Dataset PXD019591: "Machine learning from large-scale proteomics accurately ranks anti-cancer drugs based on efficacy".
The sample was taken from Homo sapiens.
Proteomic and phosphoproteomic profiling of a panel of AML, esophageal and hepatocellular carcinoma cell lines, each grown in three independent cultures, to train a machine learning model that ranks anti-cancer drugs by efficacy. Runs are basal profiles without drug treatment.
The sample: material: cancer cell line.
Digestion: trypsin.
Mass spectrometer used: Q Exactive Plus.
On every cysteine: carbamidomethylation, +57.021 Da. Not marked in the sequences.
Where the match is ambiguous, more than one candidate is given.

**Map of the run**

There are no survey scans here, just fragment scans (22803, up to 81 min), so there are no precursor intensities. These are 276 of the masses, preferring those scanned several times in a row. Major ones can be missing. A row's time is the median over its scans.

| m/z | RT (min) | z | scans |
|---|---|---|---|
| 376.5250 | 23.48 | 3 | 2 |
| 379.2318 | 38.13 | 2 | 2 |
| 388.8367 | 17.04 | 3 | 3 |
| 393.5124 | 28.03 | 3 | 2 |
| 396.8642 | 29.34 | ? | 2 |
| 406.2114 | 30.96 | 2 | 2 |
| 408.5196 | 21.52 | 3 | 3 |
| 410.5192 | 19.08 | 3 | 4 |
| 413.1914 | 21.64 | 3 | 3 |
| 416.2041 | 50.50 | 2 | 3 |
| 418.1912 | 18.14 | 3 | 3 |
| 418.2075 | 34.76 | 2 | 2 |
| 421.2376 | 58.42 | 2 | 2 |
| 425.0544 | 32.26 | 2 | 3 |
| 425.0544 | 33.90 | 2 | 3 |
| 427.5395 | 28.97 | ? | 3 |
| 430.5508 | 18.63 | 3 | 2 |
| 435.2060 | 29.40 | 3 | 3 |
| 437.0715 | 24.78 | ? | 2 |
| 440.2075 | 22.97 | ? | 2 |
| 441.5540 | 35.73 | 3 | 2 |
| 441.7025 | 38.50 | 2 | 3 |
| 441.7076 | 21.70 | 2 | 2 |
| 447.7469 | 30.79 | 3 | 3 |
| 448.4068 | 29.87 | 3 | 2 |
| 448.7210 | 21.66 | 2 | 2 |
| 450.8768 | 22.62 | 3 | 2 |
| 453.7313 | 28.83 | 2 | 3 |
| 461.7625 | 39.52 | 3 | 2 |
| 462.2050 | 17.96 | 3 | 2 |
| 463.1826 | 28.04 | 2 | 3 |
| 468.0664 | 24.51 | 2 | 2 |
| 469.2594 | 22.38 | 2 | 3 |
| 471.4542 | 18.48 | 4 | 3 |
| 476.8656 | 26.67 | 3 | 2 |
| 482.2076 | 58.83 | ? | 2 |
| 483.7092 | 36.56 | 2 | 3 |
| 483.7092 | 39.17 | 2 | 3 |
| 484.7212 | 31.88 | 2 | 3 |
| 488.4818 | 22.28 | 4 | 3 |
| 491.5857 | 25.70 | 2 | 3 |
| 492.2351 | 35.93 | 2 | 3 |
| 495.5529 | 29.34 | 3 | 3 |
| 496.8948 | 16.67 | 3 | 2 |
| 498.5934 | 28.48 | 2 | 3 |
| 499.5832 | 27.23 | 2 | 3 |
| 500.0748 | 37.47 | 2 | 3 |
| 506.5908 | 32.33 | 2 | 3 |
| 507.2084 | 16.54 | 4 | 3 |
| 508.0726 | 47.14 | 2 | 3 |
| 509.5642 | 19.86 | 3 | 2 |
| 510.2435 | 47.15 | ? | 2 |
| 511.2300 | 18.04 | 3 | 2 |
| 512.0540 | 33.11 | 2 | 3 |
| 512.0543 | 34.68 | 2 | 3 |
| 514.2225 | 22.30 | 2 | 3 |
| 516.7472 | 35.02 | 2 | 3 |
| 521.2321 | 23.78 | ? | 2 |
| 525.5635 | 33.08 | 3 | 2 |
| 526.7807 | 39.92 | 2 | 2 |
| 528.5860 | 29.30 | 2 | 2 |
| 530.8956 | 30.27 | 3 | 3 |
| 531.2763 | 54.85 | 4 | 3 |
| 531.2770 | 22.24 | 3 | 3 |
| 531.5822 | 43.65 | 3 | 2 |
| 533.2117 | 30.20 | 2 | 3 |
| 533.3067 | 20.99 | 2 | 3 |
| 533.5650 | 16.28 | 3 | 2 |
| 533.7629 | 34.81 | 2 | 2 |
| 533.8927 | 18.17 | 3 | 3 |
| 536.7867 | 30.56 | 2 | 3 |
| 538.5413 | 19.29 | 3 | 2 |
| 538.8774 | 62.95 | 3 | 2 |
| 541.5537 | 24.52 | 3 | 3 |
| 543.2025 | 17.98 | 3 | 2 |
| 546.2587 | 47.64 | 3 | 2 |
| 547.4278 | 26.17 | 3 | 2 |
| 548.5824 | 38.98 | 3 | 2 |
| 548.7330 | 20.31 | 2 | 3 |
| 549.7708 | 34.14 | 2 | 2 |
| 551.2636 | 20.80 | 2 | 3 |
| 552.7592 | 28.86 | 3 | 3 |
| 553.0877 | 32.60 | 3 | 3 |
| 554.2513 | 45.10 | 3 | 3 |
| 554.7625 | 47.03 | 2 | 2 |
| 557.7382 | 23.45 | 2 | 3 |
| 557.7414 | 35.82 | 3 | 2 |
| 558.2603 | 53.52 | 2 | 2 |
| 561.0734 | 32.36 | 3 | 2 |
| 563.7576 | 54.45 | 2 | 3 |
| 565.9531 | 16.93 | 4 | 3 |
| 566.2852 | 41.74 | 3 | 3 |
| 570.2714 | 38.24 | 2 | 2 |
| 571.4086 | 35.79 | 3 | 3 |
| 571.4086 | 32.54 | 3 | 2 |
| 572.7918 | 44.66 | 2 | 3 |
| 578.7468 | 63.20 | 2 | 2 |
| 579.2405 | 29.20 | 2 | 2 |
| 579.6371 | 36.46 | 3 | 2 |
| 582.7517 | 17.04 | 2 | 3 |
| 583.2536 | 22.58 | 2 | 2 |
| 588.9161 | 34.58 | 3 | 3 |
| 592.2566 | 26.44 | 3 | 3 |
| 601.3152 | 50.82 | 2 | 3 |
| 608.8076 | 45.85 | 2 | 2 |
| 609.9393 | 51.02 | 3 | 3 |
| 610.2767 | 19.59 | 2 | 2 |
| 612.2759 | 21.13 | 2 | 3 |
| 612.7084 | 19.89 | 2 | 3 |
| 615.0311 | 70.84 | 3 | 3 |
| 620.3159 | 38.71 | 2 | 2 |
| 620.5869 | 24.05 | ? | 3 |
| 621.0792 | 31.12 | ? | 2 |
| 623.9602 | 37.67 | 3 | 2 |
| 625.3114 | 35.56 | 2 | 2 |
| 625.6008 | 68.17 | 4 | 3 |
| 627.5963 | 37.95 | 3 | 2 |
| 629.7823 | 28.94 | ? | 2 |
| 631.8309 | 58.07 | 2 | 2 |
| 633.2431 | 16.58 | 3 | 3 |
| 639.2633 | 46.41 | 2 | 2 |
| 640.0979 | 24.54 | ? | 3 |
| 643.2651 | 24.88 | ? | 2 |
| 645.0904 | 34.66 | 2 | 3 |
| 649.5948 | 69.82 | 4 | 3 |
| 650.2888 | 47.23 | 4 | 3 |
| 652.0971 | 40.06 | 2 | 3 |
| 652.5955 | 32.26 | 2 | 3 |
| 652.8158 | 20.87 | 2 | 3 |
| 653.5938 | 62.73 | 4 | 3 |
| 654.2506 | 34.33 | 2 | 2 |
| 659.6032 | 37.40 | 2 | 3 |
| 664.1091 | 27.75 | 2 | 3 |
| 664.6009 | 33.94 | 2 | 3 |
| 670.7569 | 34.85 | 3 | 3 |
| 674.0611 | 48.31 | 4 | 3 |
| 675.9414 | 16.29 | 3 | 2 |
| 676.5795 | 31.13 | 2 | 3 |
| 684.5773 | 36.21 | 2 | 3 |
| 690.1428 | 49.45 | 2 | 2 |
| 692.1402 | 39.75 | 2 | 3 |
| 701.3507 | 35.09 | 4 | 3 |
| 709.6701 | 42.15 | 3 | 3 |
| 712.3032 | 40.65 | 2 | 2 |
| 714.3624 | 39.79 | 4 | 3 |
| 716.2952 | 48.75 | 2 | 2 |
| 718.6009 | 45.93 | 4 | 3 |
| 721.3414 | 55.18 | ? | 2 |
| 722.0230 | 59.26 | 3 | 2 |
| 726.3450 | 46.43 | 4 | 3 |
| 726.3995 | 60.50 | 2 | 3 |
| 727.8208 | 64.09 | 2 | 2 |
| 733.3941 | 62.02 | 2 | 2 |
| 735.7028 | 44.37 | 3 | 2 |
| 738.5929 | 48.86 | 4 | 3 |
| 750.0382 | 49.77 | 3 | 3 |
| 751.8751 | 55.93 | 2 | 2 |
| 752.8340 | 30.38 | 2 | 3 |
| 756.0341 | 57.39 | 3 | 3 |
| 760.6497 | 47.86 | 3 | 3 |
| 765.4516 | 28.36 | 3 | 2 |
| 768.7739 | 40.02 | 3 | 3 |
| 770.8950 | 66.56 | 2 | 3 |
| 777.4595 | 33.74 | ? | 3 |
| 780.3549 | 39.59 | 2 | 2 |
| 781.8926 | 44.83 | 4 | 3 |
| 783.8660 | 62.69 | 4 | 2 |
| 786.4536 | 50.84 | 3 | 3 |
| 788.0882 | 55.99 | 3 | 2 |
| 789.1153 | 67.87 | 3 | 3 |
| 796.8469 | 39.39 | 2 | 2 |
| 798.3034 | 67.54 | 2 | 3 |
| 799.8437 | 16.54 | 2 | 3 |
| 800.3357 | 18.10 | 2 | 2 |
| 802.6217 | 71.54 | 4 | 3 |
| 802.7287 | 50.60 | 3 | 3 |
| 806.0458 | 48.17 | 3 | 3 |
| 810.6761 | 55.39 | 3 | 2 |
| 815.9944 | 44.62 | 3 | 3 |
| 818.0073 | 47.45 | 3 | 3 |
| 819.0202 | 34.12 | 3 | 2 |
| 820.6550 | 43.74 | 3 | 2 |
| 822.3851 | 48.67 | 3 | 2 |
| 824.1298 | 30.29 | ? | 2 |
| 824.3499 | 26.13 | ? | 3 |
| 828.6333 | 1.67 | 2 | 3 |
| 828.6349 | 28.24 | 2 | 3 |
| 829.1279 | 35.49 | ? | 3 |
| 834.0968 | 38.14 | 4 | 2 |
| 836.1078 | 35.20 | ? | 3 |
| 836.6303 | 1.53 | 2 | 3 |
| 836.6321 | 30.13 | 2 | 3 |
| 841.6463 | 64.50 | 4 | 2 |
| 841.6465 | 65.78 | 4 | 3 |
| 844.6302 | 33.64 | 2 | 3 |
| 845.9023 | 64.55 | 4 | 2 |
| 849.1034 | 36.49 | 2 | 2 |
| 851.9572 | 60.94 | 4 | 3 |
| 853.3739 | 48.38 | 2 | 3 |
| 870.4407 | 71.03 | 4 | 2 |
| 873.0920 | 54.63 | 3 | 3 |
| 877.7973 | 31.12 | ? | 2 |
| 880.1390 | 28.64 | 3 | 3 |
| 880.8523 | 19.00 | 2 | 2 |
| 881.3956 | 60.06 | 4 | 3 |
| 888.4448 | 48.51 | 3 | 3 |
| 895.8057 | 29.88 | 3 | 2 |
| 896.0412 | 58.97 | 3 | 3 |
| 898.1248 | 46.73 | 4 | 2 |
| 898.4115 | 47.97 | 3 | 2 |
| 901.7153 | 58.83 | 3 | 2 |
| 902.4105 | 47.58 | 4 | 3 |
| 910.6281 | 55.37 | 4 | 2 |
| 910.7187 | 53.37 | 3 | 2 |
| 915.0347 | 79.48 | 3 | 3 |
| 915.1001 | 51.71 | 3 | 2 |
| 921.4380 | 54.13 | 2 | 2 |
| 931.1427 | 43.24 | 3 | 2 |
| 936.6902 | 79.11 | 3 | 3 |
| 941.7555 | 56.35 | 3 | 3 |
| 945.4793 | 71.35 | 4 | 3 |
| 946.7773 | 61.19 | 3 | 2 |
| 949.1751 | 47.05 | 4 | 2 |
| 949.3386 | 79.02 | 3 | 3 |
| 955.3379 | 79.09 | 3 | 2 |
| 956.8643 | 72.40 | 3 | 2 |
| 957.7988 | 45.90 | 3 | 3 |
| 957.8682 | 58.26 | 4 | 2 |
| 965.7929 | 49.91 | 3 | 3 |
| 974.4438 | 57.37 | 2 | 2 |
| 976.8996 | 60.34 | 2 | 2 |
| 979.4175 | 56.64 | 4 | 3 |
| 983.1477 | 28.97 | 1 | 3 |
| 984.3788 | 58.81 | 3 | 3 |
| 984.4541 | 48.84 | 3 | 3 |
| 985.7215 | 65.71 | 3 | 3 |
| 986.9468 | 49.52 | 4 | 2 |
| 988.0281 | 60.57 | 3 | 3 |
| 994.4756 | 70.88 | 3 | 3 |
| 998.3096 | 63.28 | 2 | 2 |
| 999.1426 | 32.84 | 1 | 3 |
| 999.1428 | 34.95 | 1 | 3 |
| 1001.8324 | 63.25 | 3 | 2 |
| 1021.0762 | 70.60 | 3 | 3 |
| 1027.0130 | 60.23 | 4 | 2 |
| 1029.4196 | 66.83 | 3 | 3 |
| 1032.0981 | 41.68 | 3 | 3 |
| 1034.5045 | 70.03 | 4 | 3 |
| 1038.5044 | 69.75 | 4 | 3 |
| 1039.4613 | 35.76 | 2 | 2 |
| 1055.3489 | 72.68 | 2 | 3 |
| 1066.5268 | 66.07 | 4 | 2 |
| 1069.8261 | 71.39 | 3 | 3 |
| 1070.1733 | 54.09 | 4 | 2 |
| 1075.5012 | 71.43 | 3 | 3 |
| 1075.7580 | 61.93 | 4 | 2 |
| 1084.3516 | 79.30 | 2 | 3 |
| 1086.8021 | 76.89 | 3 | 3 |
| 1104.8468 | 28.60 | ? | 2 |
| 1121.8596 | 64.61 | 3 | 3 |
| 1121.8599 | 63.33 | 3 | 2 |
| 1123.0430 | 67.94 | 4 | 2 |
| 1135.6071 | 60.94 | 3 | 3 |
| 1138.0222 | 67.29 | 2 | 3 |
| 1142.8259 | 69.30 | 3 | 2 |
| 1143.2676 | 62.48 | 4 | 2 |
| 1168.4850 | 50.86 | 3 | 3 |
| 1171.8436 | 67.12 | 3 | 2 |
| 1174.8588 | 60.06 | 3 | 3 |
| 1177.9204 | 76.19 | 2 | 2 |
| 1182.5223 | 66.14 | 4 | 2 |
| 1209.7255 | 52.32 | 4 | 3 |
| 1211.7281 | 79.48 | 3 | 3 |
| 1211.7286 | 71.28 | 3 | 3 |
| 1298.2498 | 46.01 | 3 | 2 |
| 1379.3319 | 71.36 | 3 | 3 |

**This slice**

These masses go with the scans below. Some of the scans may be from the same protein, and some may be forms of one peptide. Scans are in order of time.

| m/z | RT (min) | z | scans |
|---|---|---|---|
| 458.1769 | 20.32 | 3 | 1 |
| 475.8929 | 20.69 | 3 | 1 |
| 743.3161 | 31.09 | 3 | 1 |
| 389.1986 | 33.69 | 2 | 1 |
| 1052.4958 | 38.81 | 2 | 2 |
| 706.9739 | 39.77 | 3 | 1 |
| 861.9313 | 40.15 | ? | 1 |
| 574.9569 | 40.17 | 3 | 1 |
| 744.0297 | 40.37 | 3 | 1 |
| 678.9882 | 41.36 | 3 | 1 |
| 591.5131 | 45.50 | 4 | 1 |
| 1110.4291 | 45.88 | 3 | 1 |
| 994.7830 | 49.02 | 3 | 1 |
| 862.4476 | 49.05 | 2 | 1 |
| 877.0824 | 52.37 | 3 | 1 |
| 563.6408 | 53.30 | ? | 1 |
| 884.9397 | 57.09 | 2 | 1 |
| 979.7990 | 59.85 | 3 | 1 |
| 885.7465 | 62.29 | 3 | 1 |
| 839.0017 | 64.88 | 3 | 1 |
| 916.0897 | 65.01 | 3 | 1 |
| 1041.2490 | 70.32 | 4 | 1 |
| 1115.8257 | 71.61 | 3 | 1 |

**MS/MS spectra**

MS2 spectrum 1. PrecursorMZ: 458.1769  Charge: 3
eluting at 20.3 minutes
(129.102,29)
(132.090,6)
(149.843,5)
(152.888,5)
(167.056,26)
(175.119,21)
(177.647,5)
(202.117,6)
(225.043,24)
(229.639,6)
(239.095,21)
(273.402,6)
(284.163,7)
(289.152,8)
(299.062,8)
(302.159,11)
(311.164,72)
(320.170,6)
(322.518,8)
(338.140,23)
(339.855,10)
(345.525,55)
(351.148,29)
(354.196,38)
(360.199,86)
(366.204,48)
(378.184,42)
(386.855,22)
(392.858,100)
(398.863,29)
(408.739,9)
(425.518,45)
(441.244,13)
Candidate peptides: unassigned

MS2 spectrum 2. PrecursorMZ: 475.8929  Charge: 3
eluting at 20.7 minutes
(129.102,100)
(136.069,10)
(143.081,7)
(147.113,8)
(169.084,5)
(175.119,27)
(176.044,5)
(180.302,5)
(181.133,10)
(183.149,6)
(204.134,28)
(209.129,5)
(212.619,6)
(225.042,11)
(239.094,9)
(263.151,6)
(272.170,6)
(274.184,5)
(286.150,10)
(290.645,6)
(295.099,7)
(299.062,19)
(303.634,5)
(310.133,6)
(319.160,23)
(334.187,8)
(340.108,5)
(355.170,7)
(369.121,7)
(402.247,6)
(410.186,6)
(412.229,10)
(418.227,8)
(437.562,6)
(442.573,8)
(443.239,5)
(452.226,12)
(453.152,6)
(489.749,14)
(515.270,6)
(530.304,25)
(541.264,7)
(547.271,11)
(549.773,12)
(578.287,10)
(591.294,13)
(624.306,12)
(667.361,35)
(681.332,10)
Candidate peptides:
  KTS[+79.9663]YAQHQQVR (likely, 70%)
  KTSY[+79.9663]AQHQQVR (unlikely, 25%)
  KT[+79.9663]SYAQHQQVR (unlikely, 5%)
The doubt is over which residue is modified.
From: Small ribosomal subunit protein eS1 (RPS3A, P61247)
Fragment annotation for the first candidate: 175.12 [y1 +R] | 274.18 [y2 +V] | 402.25 [y3 +Q] | 530.30 [y4 +Q] | 667.36 [y5 +H] | 334.19 [y5^2+] | 515.27 [y8^2+ +YAQ] | 549.77 [y9-H3PO4^2+] | 443.24 [parent-H3PO4^3+]

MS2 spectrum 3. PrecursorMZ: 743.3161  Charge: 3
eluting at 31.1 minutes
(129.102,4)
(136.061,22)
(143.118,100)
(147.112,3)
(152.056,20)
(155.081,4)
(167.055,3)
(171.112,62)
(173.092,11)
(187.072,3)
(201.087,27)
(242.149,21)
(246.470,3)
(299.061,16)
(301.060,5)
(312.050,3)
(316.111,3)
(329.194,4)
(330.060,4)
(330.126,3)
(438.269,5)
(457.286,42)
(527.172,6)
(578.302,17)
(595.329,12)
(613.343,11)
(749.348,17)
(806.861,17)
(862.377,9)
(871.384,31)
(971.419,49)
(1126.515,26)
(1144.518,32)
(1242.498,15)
Candidate peptides:
  AVAEEDNGSIGEETDSS[+79.9663]PGRK (likely, 80%)
  AVAEEDNGSIGEETDS[+79.9663]SPGRK (unlikely, 5%)
The doubt is over which residue is modified.
From: Stromal interaction molecule 1 (STIM1, Q13586)
Fragment annotation for the first candidate: 147.11 [y1 +K] | 457.29 [y4 +PGR] | 1242.50 [y11] | 171.11 [b2 +AV] | 242.15 [b3 +A] | 129.10 [y1-H2O] | 613.34 [y6-H3PO4] | 1144.52 [y11-H3PO4] | 143.12 [a2] | 155.08 [PG internal] | 173.09 [AE-CO internal] | 187.07 [GE internal] | 201.09 [AE internal] | 316.11 [GEE internal] | 330.13 [AEE internal]

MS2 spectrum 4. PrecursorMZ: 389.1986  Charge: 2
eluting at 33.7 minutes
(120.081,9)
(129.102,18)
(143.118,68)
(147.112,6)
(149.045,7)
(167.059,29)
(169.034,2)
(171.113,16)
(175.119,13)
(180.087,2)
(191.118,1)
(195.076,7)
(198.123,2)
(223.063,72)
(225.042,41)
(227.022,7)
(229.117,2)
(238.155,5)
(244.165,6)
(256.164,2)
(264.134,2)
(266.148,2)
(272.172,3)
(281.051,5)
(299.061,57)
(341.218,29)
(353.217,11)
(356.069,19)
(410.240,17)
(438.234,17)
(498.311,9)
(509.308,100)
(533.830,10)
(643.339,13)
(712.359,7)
Candidate peptides:
  AVVS[+79.9663]PPK (confident, 99%)
From: E3 SUMO-protein ligase RanBP2 (RANBP2, P49792) (or a close relative)
Fragment annotation: 147.11 [y1 +K] | 244.17 [y2 +P] | 341.22 [y3 +P] | 171.11 [b2 +AV] | 129.10 [y1-H2O] | 410.24 [y4-H3PO4] | 509.31 [y5-H3PO4] | 143.12 [a2]

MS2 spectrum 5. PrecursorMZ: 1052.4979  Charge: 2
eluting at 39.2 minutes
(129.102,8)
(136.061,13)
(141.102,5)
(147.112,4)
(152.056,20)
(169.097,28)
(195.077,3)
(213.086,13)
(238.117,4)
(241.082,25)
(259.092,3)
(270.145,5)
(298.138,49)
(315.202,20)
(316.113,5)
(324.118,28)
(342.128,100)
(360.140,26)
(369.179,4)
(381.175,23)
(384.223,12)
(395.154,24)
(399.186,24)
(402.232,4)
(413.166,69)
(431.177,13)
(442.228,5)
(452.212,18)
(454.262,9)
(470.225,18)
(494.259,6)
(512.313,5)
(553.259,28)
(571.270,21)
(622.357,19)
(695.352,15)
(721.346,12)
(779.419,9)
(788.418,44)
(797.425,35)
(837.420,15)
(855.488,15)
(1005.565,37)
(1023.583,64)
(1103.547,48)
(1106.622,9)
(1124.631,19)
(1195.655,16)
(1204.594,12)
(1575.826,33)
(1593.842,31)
Candidate peptides:
  [+42.0106]-SETAPAETATPAPVEKS[+79.9663]PAK (possible, 55%)
  [+42.0106]-SETAPAET[+79.9663]ATPAPVEKSPAK (unlikely, 25%)
  [+42.0106]-SETAPAETAT[+79.9663]PAPVEKSPAK (unlikely, 10%)
The doubt is over which residue is modified.
From: Histone H1.5 (H1-5, P16401)
Fragment annotation for the first candidate: 147.11 [y1 +K] | 315.20 [y3 +PA] | 1103.55 [y10] | 1204.59 [y11 +T] | 259.09 [b2 +[+42.0106]-SE] | 360.14 [b3 +T] | 431.18 [b4 +A] | 129.10 [y1-H2O] | 384.22 [y4-H3PO4] | 512.31 [y5-H3PO4] | 1005.57 [y10-H3PO4] | 1106.62 [y11-H3PO4] | 1575.83 [y16-H3PO4] | 788.42 [y16-H3PO4^2+] | 241.08 [b2-H2O] | 342.13 [b3-H2O] | 413.17 [b4-H2O] | 141.10 [AP-CO internal] | 169.10 [AP internal] | 270.15 [TAP internal] | 298.14 [PAE internal] | 369.18 [APAE internal] | 399.19 [ETAP internal] | 454.26 [PVEK internal] | 470.23 [PAETA internal] | 494.26 [PAPVE internal] | 571.27 [PAETAT internal] | 622.36 [PAPVEK internal]

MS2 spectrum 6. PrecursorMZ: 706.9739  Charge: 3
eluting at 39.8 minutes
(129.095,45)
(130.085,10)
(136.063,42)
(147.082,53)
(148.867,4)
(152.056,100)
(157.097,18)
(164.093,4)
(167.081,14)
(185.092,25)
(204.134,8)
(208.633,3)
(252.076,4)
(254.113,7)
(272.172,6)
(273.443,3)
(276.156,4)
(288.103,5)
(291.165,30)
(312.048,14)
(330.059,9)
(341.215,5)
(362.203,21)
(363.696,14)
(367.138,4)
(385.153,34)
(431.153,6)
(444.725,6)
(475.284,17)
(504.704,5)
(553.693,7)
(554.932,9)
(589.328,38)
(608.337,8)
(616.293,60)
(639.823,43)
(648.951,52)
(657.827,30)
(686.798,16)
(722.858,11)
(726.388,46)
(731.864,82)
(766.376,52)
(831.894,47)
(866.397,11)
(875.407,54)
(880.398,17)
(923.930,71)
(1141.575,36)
Candidate peptides:
  SSPSMS[+79.9663]PSHGMNIHNLASGK (confident, 98%)
From: Ran-binding protein 9 (RANBP9, Q96S59)
Fragment annotation: 204.13 [y2 +GK] | 291.17 [y3 +S] | 362.20 [y4 +A] | 475.28 [y5 +L] | 589.33 [y6 +N] | 726.39 [y7 +H] | 363.70 [y7^2+] | 1141.58 [y11] | 639.82 [y12^2+ +H] | 731.86 [y14^2+ +PS] | 648.95 [y18^3+] | 130.09 [y1-NH3] | 722.86 [y14-H2O^2+] | 766.38 [y15-H3PO4^2+] | 831.89 [y16-H3PO4^2+] | 875.41 [y17-H3PO4^2+] | 923.93 [y18-H3PO4^2+] | 254.11 [b3-H2O] | 157.10 [SP-CO internal] | 167.08 [SP-H2O internal] | 185.09 [SP internal]

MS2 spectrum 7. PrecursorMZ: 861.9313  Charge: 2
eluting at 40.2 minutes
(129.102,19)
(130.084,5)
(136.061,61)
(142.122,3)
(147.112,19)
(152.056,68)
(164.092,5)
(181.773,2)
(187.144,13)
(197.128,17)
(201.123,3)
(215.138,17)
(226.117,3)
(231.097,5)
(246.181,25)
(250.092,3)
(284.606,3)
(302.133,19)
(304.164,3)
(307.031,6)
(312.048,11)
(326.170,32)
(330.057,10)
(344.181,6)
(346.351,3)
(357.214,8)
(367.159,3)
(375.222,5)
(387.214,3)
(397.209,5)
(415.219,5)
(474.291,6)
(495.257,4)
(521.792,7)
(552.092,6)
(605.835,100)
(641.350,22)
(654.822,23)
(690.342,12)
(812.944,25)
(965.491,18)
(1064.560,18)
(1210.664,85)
Candidate peptides:
  ITEAPAS[+79.9663]EKEIVEVK (confident, 99%)
From: High mobility group nucleosome-binding domain-containing protein 5 (HMGN5, P82970)
Fragment annotation: 147.11 [y1 +K] | 246.18 [y2 +V] | 375.22 [y3 +E] | 474.29 [y4 +V] | 654.82 [y11^2+] | 690.34 [y12^2+ +A] | 215.14 [b2 +IT] | 344.18 [b3 +E] | 415.22 [b4 +A] | 129.10 [y1-H2O] | 130.08 [y1-NH3] | 357.21 [y3-H2O] | 521.79 [y9-H3PO4^2+] | 1210.66 [y11-H3PO4] | 605.84 [y11-H3PO4^2+] | 641.35 [y12-H3PO4^2+] | 197.13 [b2-H2O] | 326.17 [b3-H2O] | 397.21 [b4-H2O] | 187.14 [a2] | 812.94 [parent-H3PO4^2+] | 231.10 [TE internal] | 302.13 [TEA internal]

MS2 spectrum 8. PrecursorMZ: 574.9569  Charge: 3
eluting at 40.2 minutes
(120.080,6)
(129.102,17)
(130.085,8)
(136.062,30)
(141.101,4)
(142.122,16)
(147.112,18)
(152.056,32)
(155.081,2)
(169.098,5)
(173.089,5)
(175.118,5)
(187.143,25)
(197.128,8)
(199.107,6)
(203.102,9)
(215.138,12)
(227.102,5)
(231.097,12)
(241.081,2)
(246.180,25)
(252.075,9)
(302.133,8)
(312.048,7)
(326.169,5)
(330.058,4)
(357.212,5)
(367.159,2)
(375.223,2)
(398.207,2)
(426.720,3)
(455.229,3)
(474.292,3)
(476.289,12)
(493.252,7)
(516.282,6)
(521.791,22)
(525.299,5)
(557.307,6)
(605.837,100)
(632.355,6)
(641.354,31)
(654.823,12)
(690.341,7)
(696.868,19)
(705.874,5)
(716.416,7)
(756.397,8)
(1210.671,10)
Same neutral mass as scan 7, in a different charge state and at about the same time. Recurring here: that scan's b2, y1, y2, y3, y4, y11^2+ and y12^2+.
Candidate peptides:
  ITEAPAS[+79.9663]EKEIVEVK (confident, 99%)
From: High mobility group nucleosome-binding domain-containing protein 5 (HMGN5, P82970)
Fragment annotation: 147.11 [y1 +K] | 246.18 [y2 +V] | 375.22 [y3 +E] | 474.29 [y4 +V] | 716.42 [y6 +EI] | 654.82 [y11^2+] | 690.34 [y12^2+ +A] | 215.14 [b2 +IT] | 129.10 [y1-H2O] | 130.09 [y1-NH3] | 357.21 [y3-H2O] | 521.79 [y9-H3PO4^2+] | 557.31 [y10-H3PO4^2+] | 1210.67 [y11-H3PO4] | 605.84 [y11-H3PO4^2+] | 641.35 [y12-H3PO4^2+] | 705.87 [y13-H3PO4^2+] | 756.40 [y14-H3PO4^2+] | 197.13 [b2-H2O] | 326.17 [b3-H2O] | 187.14 [a2] | 141.10 [AP-CO internal] | 169.10 [AP internal] | 203.10 [TE-CO internal] | 231.10 [TE internal] | 302.13 [TEA internal]

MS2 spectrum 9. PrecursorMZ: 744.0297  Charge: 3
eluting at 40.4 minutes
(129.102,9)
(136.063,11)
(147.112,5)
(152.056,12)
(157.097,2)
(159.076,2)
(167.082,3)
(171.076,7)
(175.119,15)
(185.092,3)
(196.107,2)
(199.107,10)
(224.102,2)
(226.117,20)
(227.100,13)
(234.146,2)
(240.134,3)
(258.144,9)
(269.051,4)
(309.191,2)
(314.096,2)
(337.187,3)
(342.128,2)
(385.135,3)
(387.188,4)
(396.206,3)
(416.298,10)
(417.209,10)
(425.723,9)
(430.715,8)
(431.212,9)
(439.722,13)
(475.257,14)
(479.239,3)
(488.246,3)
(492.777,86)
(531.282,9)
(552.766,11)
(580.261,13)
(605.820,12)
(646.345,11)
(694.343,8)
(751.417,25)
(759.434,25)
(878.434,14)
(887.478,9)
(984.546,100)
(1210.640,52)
Candidate peptides:
  TS[+79.9663]PLKDNPSPEPQLDDIKR (likely, 70%)
  TSPLKDNPS[+79.9663]PEPQLDDIKR (unlikely, 10%)
  T[+79.9663]SPLKDNPSPEPQLDDIKR (unlikely, 5%)
The doubt is over which residue is modified.
From: ELL-associated factor 1 (EAF1, Q96JC9)
Fragment annotation for the first candidate: 175.12 [y1 +R] | 416.30 [y3 +IK] | 646.35 [y5 +DD] | 759.43 [y6 +L] | 984.55 [y8 +PQ] | 492.78 [y8^2+] | 1210.64 [y10 +PE] | 605.82 [y10^2+] | 269.05 [b2 +TS[+79.9663]] | 171.08 [b2-H3PO4] | 157.10 [PS-CO internal] | 167.08 [PS-H2O internal] | 185.09 [PS internal] | 199.11 [PE-CO internal] | 226.12 [PQ internal] | 227.10 [PE internal]

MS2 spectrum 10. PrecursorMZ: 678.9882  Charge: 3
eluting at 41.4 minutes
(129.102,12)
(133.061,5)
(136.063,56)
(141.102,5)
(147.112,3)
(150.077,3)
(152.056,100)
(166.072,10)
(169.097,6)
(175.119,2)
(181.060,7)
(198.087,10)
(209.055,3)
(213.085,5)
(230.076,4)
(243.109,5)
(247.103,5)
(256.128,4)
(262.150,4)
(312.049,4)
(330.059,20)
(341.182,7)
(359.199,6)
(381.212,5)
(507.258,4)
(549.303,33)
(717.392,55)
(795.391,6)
Candidate peptides:
  QNPDKPS[+79.9663]PSTSVPAPASFK (possible, 55%)
  QNPDKPSPSTS[+79.9663]VPAPASFK (unlikely, 15%)
  QNPDKPSPS[+79.9663]TSVPAPASFK (unlikely, 10%)
  QNPDKPSPST[+79.9663]SVPAPASFK (unlikely, 5%)
The doubt is over which residue is modified.
From: E3 SUMO-protein ligase RanBP2 (RANBP2, P49792)
Fragment annotation for the first candidate: 147.11 [y1 +K] | 381.21 [y3 +SF] | 549.30 [y5 +PA] | 717.39 [y7 +PA] | 359.20 [y7^2+] | 243.11 [b2 +QN] | 129.10 [y1-H2O] | 256.13 [PAS internal] | 341.18 [PDK internal]

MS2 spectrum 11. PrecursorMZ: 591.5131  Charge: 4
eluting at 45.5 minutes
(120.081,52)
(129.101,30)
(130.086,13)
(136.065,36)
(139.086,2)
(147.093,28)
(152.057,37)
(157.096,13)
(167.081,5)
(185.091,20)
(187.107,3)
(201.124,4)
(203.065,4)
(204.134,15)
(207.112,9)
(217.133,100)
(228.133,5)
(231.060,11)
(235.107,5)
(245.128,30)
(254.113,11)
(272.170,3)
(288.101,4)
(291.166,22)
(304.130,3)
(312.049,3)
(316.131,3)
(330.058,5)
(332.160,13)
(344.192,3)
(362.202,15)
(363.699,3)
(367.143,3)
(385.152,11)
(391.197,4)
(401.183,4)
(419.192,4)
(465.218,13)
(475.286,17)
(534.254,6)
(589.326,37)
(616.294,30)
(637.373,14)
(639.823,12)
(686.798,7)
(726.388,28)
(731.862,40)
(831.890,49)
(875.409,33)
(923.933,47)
Against scan 6, the neutral mass is about 244.12 Da heavier. The peaks in common include that scan's y3, y4, y5, y6, y7, y7^2+, y12^2+ and y14^2+.
Candidate peptides:
  PFSSPSMS[+79.9663]PSHGMNIHNLASGK (probable, 90%)
  PFSSPS[+79.9663]MSPSHGMNIHNLASGK (unlikely, 5%)
The doubt is over which residue is modified.
From: Ran-binding protein 9 (RANBP9, Q96S59)
Fragment annotation for the first candidate: 204.13 [y2 +GK] | 291.17 [y3 +S] | 362.20 [y4 +A] | 475.29 [y5 +L] | 589.33 [y6 +N] | 726.39 [y7 +H] | 363.70 [y7^2+] | 639.82 [y12^2+] | 731.86 [y14^2+ +PS] | 245.13 [b2 +PF] | 332.16 [b3 +S] | 419.19 [b4 +S] | 129.10 [y1-H2O] | 130.09 [y1-NH3] | 187.11 [y2-NH3] | 344.19 [y4-H2O] | 831.89 [y16-H3PO4^2+] | 875.41 [y17-H3PO4^2+] | 923.93 [y18-H3PO4^2+] | 401.18 [b4-H2O] | 217.13 [a2] | 391.20 [a4] | 157.10 [SP-CO internal] | 167.08 [SP-H2O internal] | 185.09 [SP internal] | 207.11 [FS-CO internal] | 228.13 [NI internal] | 235.11 [FS internal] | 316.13 [PSM internal] | 120.08 [immonium F]

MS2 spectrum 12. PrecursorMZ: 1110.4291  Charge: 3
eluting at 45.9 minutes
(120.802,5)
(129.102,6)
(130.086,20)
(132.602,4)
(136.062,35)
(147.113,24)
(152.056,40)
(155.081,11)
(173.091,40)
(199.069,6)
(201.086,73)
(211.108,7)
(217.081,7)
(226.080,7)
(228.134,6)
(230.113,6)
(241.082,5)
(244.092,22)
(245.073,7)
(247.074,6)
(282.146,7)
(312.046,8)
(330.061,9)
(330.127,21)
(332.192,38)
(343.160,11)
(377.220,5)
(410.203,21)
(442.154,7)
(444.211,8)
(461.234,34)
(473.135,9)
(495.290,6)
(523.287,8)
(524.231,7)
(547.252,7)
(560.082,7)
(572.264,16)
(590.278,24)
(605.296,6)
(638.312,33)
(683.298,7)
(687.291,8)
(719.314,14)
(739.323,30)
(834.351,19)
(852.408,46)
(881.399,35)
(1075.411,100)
Candidate peptides:
  AEEPPSQLDQDTQVQDMDEGS[+79.9663]DDEEEGQK (probable, 90%)
From: Splicing factor 3A subunit 1 (SF3A1, Q15459)
Fragment annotation: 147.11 [y1 +K] | 332.19 [y3 +GQ] | 461.23 [y4 +E] | 590.28 [y5 +E] | 719.31 [y6 +E] | 834.35 [y7 +D] | 201.09 [b2 +AE] | 330.13 [b3 +E] | 524.23 [b5 +PP] | 739.32 [b7 +SQ] | 852.41 [b8 +L] | 129.10 [y1-H2O] | 130.09 [y1-NH3] | 444.21 [y4-NH3] | 572.26 [y5-H2O] | 1075.41 [y10-H3PO4] | 173.09 [a2] | 199.07 [DT-H2O internal] | 217.08 [DT internal] | 228.13 [QV internal] | 230.11 [TQ internal] | 244.09 [DQ internal] | 247.07 [DM internal] | 282.15 [PPS internal] | 343.16 [VQD internal] | 410.20 [PPSQ internal] | 523.29 [PPSQL internal] | 638.31 [PPSQLD internal]

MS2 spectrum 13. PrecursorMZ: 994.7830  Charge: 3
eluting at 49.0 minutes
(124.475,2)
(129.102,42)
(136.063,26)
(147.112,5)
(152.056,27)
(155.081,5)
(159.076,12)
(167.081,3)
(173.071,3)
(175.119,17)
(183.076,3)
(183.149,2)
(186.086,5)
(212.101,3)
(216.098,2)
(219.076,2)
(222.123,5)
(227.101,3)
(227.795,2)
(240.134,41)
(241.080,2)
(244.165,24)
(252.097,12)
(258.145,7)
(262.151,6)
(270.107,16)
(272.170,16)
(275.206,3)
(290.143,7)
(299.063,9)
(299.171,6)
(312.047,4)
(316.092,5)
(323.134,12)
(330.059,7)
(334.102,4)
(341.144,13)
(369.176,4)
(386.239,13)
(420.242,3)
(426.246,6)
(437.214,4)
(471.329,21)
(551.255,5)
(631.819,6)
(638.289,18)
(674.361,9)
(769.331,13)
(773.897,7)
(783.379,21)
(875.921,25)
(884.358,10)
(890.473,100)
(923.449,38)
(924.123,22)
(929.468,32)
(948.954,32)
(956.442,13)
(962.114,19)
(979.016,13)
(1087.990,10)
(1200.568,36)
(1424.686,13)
Candidate peptides:
  KEKPELSEPSHLNGPS[+79.9663]S[+79.9663]DPEAAFLSR (probable, 90%)
From: Serine/threonine-protein kinase WNK1 (WNK1, Q9H4A3)
Fragment annotation: 175.12 [y1 +R] | 262.15 [y2 +S] | 890.47 [y8] | 258.15 [b2 +KE] | 386.24 [b3 +K] | 631.82 [b11^2+] | 773.90 [b14^2+ +LNG] | 240.13 [b2-H2O] | 962.11 [parent-H3PO4^3+] | 369.18 [PEAA internal]

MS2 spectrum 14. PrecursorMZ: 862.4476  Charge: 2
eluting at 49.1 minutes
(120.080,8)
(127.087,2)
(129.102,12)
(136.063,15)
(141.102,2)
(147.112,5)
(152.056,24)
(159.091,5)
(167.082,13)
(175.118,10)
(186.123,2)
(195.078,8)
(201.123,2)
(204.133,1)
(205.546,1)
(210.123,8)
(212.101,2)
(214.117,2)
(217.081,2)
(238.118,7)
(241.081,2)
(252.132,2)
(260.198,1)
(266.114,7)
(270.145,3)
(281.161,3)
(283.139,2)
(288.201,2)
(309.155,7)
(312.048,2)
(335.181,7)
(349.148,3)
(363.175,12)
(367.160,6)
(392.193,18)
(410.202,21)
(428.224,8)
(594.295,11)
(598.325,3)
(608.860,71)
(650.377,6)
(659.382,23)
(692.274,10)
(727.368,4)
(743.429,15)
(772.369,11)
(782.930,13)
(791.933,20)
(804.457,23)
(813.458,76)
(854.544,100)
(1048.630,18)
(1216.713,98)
Candidate peptides:
  AS[+79.9663]PATPAGHPVSGLLLR (probable, 95%)
From: Fibrosin-1-like protein (FBRSL1, Q9HCM7)
Fragment annotation: 175.12 [y1 +R] | 288.20 [y2 +L] | 854.54 [y8] | 1048.63 [y10 +GH] | 1216.71 [y12 +PA] | 608.86 [y12^2+] | 659.38 [y13^2+ +T] | 743.43 [y15^2+ +PA] | 650.38 [y13-H2O^2+] | 238.12 [b3-H3PO4] | 309.16 [b4-H3PO4] | 410.20 [b5-H3PO4] | 772.37 [b9-H3PO4] | 813.46 [parent-H3PO4^2+] | 252.13 [PAT-H2O internal] | 270.15 [PAT internal] | 363.18 [PAGH internal]

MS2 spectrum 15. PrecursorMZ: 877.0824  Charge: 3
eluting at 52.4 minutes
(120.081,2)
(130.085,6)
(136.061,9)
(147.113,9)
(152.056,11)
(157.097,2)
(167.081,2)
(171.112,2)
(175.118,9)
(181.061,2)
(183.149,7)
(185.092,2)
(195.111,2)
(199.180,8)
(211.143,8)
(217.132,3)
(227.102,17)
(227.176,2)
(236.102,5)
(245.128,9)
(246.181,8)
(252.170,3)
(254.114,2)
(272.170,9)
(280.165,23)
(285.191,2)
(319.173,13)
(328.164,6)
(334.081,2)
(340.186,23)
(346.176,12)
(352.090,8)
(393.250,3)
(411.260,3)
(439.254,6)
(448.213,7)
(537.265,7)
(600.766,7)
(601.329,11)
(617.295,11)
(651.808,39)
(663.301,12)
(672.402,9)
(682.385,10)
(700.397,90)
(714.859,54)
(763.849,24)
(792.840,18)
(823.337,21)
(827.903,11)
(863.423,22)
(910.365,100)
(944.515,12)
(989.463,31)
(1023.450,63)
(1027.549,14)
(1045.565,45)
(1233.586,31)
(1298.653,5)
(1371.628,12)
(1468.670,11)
Candidate peptides:
  KGVSASAVPFTPSS[+79.9663]PLLSCSQEGSR (probable, 90%)
  KGVSASAVPFTPS[+79.9663]SPLLSCSQEGSR (unlikely, 10%)
The doubt is over which residue is modified.
From: ARF GTPase-activating protein GIT1 (GIT1, Q9Y2X7)
Fragment annotation for the first candidate: 175.12 [y1 +R] | 319.17 [y3 +GS] | 448.21 [y4 +E] | 663.30 [y6 +SQ] | 823.34 [y7 +C] | 910.37 [y8 +S] | 1023.45 [y9 +L] | 1233.59 [y11 +PL] | 617.30 [y11^2+] | 792.84 [y14^2+ +PSS[+79.9663]] | 285.19 [b3 +KGV] | 601.33 [b7] | 700.40 [b8 +V] | 944.52 [b10 +PF] | 1045.57 [b11 +T] | 651.81 [y12-H3PO4^2+] | 682.39 [b8-H2O] | 1027.55 [b11-H2O] | 672.40 [a8] | 157.10 [GV internal] | 167.08 [PS-H2O internal] | 171.11 [AV internal] | 183.15 [PL-CO internal] | 185.09 [PS internal] | 199.18 [LL-CO internal] | 211.14 [PL internal] | 217.13 [PF-CO internal] | 227.18 [LL internal] | 245.13 [PF internal] | 328.16 [PFT-H2O internal] | 334.08 [PSS[+79.9663]-H2O internal] | 346.18 [PFT internal] | 352.09 [PSS[+79.9663] internal] | 411.26 [PLLS internal] | 120.08 [immonium F]

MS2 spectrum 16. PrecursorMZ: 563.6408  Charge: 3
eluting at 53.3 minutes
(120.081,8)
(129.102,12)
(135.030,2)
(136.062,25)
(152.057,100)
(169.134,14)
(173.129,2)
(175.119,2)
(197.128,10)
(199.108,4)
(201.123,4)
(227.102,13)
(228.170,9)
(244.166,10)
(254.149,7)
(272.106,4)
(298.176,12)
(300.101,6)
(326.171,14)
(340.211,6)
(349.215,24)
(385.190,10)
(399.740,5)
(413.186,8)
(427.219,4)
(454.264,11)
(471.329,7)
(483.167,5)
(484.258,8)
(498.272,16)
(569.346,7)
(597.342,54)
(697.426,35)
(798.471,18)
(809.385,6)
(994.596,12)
Candidate peptides:
  LS[+79.9663]AMLVPVTPEVKPK (confident, 99%)
From: High mobility group nucleosome-binding domain-containing protein 5 (HMGN5, P82970)
Fragment annotation: 244.17 [y2 +PK] | 471.33 [y4 +VK] | 697.43 [y6 +PE] | 349.22 [y6^2+] | 798.47 [y7 +T] | 399.74 [y7^2+] | 994.60 [y9 +PV] | 483.17 [b4] | 129.10 [y1-H2O] | 340.21 [y6-H2O^2+] | 254.15 [b3-H3PO4] | 385.19 [b4-H3PO4] | 498.27 [b5-H3PO4] | 597.34 [b6-H3PO4] | 169.13 [VP-CO internal] | 173.13 [VT-CO internal] | 197.13 [VP internal] | 199.11 [TP internal] | 201.12 [VT internal] | 227.10 [PE internal] | 228.17 [VK internal] | 298.18 [PVT internal] | 326.17 [PEV internal] | 427.22 [VTPE internal] | 454.26 [PEVK internal]

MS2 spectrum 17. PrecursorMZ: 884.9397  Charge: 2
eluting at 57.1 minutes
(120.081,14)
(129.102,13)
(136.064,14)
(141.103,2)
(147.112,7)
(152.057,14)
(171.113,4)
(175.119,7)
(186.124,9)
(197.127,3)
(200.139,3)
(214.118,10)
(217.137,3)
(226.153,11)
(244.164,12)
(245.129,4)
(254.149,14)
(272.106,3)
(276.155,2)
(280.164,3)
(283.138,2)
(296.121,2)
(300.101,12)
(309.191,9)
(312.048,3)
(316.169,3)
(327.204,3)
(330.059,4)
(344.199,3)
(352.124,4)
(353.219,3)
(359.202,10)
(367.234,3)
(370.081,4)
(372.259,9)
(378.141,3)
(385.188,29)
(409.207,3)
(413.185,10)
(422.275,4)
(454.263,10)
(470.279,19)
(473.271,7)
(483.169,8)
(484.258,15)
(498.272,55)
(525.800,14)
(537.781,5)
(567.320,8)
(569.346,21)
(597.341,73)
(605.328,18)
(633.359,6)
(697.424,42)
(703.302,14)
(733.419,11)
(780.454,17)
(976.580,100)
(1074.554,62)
Relative to scan 16, this peptide measures about 79.96 Da heavier. The peaks in common include scan 16's b4, y2 and y6. Moved by the same mass: that scan's y9 to 1074.55.
Candidate peptides:
  LS[+79.9663]AMLVPVT[+79.9663]PEVKPK (confident, 99%)
From: High mobility group nucleosome-binding domain-containing protein 5 (HMGN5, P82970)
Fragment annotation: 147.11 [y1 +K] | 244.16 [y2 +P] | 372.26 [y3 +K] | 697.42 [y6 +PEV] | 1074.55 [y9 +PVT[+79.9663]] | 537.78 [y9^2+] | 352.12 [b3 +LS[+79.9663]A] | 483.17 [b4 +M] | 129.10 [y1-H2O] | 226.15 [y2-H2O] | 780.45 [y7-H3PO4] | 976.58 [y9-H3PO4] | 254.15 [b3-H3PO4] | 385.19 [b4-H3PO4] | 498.27 [b5-H3PO4] | 597.34 [b6-H3PO4] | 197.13 [VP internal] | 217.14 [ML-CO internal] | 245.13 [ML internal] | 316.17 [AML internal] | 344.20 [MLV internal] | 370.08 [S[+79.9663]AM internal] | 378.14 [PVT[+79.9663] internal] | 454.26 [PEVK internal] | 703.30 [PVT[+79.9663]PEV internal]

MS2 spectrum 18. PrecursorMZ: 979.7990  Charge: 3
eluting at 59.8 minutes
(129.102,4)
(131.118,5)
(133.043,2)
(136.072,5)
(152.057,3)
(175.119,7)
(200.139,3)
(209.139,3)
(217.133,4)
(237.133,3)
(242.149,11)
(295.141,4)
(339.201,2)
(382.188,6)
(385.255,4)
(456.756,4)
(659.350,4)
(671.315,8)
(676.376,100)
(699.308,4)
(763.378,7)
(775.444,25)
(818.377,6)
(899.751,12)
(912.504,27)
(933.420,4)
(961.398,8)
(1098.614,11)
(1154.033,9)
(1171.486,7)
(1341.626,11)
Candidate peptides:
  LQPFHSTELEDDAIY[+79.9663]SVHVPAGLYR (likely, 70%)
  LQPFHSTELEDDAIYS[+79.9663]VHVPAGLYR (unlikely, 15%)
The doubt is over which residue is modified.
From: ARF GTPase-activating protein GIT1 (GIT1, Q9Y2X7)
Fragment annotation for the first candidate: 175.12 [y1 +R] | 676.38 [y6] | 775.44 [y7 +V] | 912.50 [y8 +H] | 456.76 [y8^2+] | 1098.61 [y10 +SV] | 1341.63 [y11 +Y[+79.9663]] | 671.32 [y11^2+] | 763.38 [y13^2+ +AI] | 242.15 [b2 +LQ] | 339.20 [b3 +P] | 659.35 [y6-NH3] | 209.14 [VH-CO internal] | 237.13 [VH internal] | 382.19 [PFH internal] | 699.31 [PFHSTE internal]

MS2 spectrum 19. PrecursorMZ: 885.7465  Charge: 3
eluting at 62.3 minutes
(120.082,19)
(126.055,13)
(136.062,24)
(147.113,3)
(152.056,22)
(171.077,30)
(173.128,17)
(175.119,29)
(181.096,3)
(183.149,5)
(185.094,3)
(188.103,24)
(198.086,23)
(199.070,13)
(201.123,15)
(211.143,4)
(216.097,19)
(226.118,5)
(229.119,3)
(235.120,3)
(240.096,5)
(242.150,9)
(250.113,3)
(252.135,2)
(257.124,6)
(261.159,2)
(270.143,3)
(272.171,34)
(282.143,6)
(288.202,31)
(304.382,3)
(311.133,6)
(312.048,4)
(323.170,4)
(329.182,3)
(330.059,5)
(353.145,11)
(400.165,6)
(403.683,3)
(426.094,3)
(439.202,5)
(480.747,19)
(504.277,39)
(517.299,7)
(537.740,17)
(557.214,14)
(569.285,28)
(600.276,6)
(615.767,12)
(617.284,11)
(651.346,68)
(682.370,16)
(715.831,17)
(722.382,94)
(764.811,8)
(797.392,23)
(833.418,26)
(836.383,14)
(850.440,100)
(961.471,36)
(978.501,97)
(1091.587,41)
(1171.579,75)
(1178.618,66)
Candidate peptides:
  QSPGMNLSHSAS[+79.9663]SLSLQQAFSELR (unlikely, 30%)
  QSPGMNLSHSASS[+79.9663]LSLQQAFSELR (unlikely, 25%)
  QSPGMNLSHS[+79.9663]ASSLSLQQAFSELR (unlikely, 20%)
  QSPGMNLS[+79.9663]HSASSLSLQQAFSELR (unlikely, 15%)
The doubt is over which residue is modified.
From: Serine/threonine-protein kinase WNK1 (WNK1, Q9H4A3)
Fragment annotation for the first candidate: 175.12 [y1 +R] | 288.20 [y2 +L] | 504.28 [y4 +SE] | 651.35 [y5 +F] | 722.38 [y6 +A] | 850.44 [y7 +Q] | 978.50 [y8 +Q] | 1091.59 [y9 +L] | 1178.62 [y10 +S] | 216.10 [b2 +QS] | 833.42 [y7-NH3] | 961.47 [y8-NH3] | 480.75 [y8-H2O^2+] | 1171.58 [y22-H3PO4^2+] | 198.09 [b2-H2O] | 199.07 [b2-NH3] | 353.15 [b4-NH3] | 188.10 [a2] | 173.13 [LS-CO internal] | 201.12 [LS internal] | 242.15 [LQ internal] | 257.12 [QQ internal] | 329.18 [SLQ internal] | 400.17 [PGMN internal] | 600.28 [PGMNLS internal] | 120.08 [immonium F]

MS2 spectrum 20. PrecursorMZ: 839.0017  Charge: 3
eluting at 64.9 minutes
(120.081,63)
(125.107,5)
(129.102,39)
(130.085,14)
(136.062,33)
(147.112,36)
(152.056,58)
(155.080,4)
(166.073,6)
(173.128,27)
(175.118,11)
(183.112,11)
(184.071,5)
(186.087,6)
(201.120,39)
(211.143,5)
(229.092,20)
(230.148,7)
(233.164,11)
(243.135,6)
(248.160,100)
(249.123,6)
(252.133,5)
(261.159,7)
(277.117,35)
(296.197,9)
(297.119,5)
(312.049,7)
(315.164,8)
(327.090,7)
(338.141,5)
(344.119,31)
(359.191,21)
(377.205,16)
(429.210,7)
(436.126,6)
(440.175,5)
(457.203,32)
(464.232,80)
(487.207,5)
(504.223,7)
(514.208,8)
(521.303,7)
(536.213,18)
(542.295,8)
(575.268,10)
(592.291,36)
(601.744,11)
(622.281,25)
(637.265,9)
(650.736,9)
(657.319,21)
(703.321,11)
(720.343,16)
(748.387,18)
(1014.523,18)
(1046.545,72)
Candidate peptides:
  LSLNNDIFEANS[+79.9663]DS[+79.9663]DQQSETK (confident, 99%)
From: M-phase phosphoprotein 8 (MPHOSPH8, Q99549)
Fragment annotation: 147.11 [y1 +K] | 248.16 [y2 +T] | 377.21 [y3 +E] | 464.23 [y4 +S] | 592.29 [y5 +Q] | 720.34 [y6 +Q] | 201.12 [b2 +LS] | 542.30 [b5 +LNN] | 657.32 [b6 +D] | 129.10 [y1-H2O] | 130.09 [y1-NH3] | 230.15 [y2-H2O] | 359.19 [y3-H2O] | 575.27 [y5-NH3] | 703.32 [y6-NH3] | 650.74 [y11-H3PO4^2+] | 183.11 [b2-H2O] | 296.20 [b3-H2O] | 173.13 [a2] | 186.09 [AN internal] | 229.09 [NN internal] | 233.16 [IF-CO internal] | 249.12 [FE-CO internal] | 261.16 [IF internal] | 277.12 [FE internal] | 315.16 [SLN internal] | 344.12 [NND internal] | 429.21 [SLNN internal] | 457.20 [LNND internal] | 120.08 [immonium F]

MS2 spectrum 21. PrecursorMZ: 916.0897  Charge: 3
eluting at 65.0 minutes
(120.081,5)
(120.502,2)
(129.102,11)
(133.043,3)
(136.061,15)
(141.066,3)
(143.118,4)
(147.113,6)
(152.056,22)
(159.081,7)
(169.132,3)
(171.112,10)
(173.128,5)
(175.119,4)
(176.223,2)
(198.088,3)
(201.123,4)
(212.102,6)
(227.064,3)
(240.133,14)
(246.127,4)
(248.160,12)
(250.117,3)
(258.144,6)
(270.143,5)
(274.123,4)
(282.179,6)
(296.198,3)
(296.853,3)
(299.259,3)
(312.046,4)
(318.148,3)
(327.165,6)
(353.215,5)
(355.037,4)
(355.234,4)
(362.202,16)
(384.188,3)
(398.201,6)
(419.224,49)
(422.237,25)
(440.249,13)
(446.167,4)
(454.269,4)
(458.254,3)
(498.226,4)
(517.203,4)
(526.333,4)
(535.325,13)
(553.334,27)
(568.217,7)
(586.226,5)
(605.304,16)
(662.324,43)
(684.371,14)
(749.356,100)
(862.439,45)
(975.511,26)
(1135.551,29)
Candidate peptides:
  VASISLPTSCAS[+79.9663]AGTQCLISGWGNTK (unlikely, 35%)
  VASISLPTSCASAGT[+79.9663]QCLISGWGNTK (unlikely, 20%)
  VASISLPTS[+79.9663]CASAGTQCLISGWGNTK (unlikely, 20%)
  VASIS[+79.9663]LPTSCASAGTQCLISGWGNTK (unlikely, 10%)
The doubt is over which residue is modified.
From: Serine protease 1 (PRSS1, P00760, Bos taurus), a common contaminant
Fragment annotation for the first candidate: 147.11 [y1 +K] | 248.16 [y2 +T] | 362.20 [y3 +N] | 419.22 [y4 +G] | 605.30 [y5 +W] | 662.32 [y6 +G] | 749.36 [y7 +S] | 862.44 [y8 +I] | 1135.55 [y10 +CL] | 171.11 [b2 +VA] | 258.14 [b3 +S] | 458.25 [b5 +IS] | 129.10 [y1-H2O] | 240.13 [b3-H2O] | 353.22 [b4-H2O] | 440.25 [b5-H2O] | 553.33 [b6-H2O] | 143.12 [a2] | 173.13 [SI-CO internal] | 201.12 [SI internal] | 246.13 [CL-CO internal] | 274.12 [CL internal] | 446.17 [PTSC internal] | 517.20 [PTSCA internal] | 133.04 [immonium C(cam)]

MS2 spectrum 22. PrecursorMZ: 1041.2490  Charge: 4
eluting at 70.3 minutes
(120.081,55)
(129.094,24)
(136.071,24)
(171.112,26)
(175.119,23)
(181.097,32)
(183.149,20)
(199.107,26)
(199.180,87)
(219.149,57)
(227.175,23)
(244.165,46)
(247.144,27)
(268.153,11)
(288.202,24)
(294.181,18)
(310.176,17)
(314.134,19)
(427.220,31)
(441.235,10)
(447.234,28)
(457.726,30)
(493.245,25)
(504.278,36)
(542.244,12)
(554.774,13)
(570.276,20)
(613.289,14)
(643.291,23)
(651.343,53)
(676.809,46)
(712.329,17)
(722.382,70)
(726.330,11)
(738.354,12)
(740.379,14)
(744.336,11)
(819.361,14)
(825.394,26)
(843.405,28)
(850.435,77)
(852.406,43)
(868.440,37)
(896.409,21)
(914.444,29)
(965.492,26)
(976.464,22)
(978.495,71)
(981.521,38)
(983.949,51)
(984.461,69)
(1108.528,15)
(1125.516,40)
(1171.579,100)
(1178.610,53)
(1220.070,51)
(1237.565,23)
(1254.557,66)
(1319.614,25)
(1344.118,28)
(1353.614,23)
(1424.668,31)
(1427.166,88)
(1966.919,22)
Candidate peptides:
  VFPSEITDTVAASTAQS[+79.9663]PGM[+15.9949]NLSHSASSLSLQQAFSELR with an M+1 precursor (unlikely, 25%)
  VFPS[+79.9663]EITDTVAASTAQSPGM[+15.9949]NLSHSASSLSLQQAFSELR with an M+1 precursor (unlikely, 10%)
  VFPSEITDTVAAS[+79.9663]TAQSPGM[+15.9949]NLSHSASSLSLQQAFSELR with an M+1 precursor (unlikely, 5%)
  VFPSEIT[+79.9663]DTVAASTAQSPGM[+15.9949]NLSHSASSLSLQQAFSELR with an M+1 precursor (unlikely, 5%)
The doubt is over which residue is modified.
From: Serine/threonine-protein kinase WNK1 (WNK1, Q9H4A3), if the peptide is right
Fragment annotation for the first candidate: 175.12 [y1 +R] | 288.20 [y2 +L] | 504.28 [y4 +SE] | 651.34 [y5 +F] | 722.38 [y6 +A] | 850.44 [y7 +Q] | 978.50 [y8 +Q] | 1178.61 [y10 +SL] | 247.14 [b2 +VF] | 219.15 [a2] | 314.13 [PSE internal] | 427.22 [PSEI internal] | 643.29 [PSEITD internal] | 120.08 [immonium F]

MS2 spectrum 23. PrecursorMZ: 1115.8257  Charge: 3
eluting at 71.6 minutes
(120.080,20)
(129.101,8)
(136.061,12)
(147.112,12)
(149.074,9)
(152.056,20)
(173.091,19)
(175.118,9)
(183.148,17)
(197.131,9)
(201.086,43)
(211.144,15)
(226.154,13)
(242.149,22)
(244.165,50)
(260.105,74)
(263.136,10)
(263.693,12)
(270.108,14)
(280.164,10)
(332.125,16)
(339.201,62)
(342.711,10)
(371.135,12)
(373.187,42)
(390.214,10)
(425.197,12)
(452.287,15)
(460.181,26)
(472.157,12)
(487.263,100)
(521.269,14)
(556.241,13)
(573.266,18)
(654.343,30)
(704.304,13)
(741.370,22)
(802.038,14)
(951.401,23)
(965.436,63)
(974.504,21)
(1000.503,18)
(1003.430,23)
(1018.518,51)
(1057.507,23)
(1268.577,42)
Candidate peptides:
  AEMQLMSPLQISDPFGSFPHS[+79.9663]PTMDNYPK (probable, 90%)
From: Early growth response protein 1 (EGR1, P18146)
Fragment annotation: 147.11 [y1 +K] | 244.17 [y2 +P] | 521.27 [y4 +NY] | 965.44 [y8] | 951.40 [y16^2+] | 201.09 [b2 +AE] | 332.13 [b3 +M] | 460.18 [b4 +Q] | 573.27 [b5 +L] | 704.30 [b6 +M] | 129.10 [y1-H2O] | 226.15 [y2-H2O] | 1268.58 [y11-H3PO4] | 1003.43 [y18-H3PO4^2+] | 556.24 [b5-NH3] | 173.09 [a2] | 339.20 [PLQ internal] | 373.19 [MQL internal] | 452.29 [PLQI internal] | 654.34 [PLQISD internal] | 120.08 [immonium F]

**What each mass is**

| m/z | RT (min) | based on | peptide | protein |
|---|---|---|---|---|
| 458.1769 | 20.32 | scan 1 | unknown | - |
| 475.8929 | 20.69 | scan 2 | KTS[+79.9663]YAQHQQVR (site uncertain) | RPS3A |
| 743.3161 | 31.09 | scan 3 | AVAEEDNGSIGEETDSS[+79.9663]PGRK (site uncertain) | STIM1 |
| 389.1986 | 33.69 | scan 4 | AVVS[+79.9663]PPK | RANBP2 (or a close relative) |
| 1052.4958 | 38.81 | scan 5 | [+42.0106]-SETAPAETATPAPVEKS[+79.9663]PAK (site uncertain) | H1-5 |
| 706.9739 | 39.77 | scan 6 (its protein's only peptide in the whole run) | SSPSMS[+79.9663]PSHGMNIHNLASGK | RANBP9 (rests on one peptide) |
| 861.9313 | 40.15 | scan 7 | ITEAPAS[+79.9663]EKEIVEVK | HMGN5 |
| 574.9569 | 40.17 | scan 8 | ITEAPAS[+79.9663]EKEIVEVK | HMGN5 |
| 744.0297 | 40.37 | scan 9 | TS[+79.9663]PLKDNPSPEPQLDDIKR (site uncertain) | EAF1 |
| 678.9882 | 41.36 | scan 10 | QNPDKPS[+79.9663]PSTSVPAPASFK (site uncertain) | RANBP2 |
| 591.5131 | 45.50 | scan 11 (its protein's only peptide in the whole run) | PFSSPSMS[+79.9663]PSHGMNIHNLASGK (site uncertain) | RANBP9 (rests on one peptide) |
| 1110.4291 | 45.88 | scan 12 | AEEPPSQLDQDTQVQDMDEGS[+79.9663]DDEEEGQK | SF3A1 |
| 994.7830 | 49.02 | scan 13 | KEKPELSEPSHLNGPS[+79.9663]S[+79.9663]DPEAAFLSR | WNK1 |
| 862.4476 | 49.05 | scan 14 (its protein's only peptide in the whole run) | AS[+79.9663]PATPAGHPVSGLLLR | FBRSL1 (rests on one peptide) |
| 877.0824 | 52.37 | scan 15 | KGVSASAVPFTPSS[+79.9663]PLLSCSQEGSR (site uncertain) | GIT1 |
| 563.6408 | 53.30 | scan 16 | LS[+79.9663]AMLVPVTPEVKPK | HMGN5 |
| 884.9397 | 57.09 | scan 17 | LS[+79.9663]AMLVPVT[+79.9663]PEVKPK | HMGN5 |
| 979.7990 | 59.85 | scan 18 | LQPFHSTELEDDAIY[+79.9663]SVHVPAGLYR (site uncertain) | GIT1 |
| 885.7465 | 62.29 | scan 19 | QSPGMNLSHSAS[+79.9663]SLSLQQAFSELR (site uncertain) | WNK1 |
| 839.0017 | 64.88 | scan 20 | LSLNNDIFEANS[+79.9663]DS[+79.9663]DQQSETK | MPHOSPH8 |
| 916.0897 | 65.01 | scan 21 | VASISLPTSCAS[+79.9663]AGTQCLISGWGNTK (site uncertain) | PRSS1 of Bos taurus, a contaminant |
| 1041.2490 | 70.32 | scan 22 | VFPSEITDTVAASTAQS[+79.9663]PGM[+15.9949]NLSHSASSLSLQQAFSELR with an M+1 precursor (only a guess) | WNK1, if the peptide is right |
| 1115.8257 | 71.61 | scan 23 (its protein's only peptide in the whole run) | AEMQLMSPLQISDPFGSFPHS[+79.9663]PTMDNYPK | EGR1 (rests on one peptide) |

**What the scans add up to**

- Scans 4 and 10: 2 peptides of E3 SUMO-protein ligase RanBP2 (RANBP2, P49792). These scans cover residues 1567-1585 and 2507-2513 of its 3224 residues. 1 of the peptides could also come from a close relative.
- Scans 6 and 11: 2 peptides of Ran-binding protein 9 (RANBP9, Q96S59). These scans cover residues 480-501 of its 729 residues.
- Scans 7, 8, 16 and 17: 2 peptides of High mobility group nucleosome-binding domain-containing protein 5 (HMGN5, P82970). These scans cover residues 23-37 and 87-101 of its 282 residues.
- Scans 13 and 19: 2 peptides of Serine/threonine-protein kinase WNK1 (WNK1, Q9H4A3). These scans cover residues 1288-1311 and 1996-2021 of its 2382 residues. Scan 22 may belong here too.
- Scans 15 and 18: 2 peptides of ARF GTPase-activating protein GIT1 (GIT1, Q9Y2X7). These scans cover residues 531-555 and 558-582 of its 761 residues.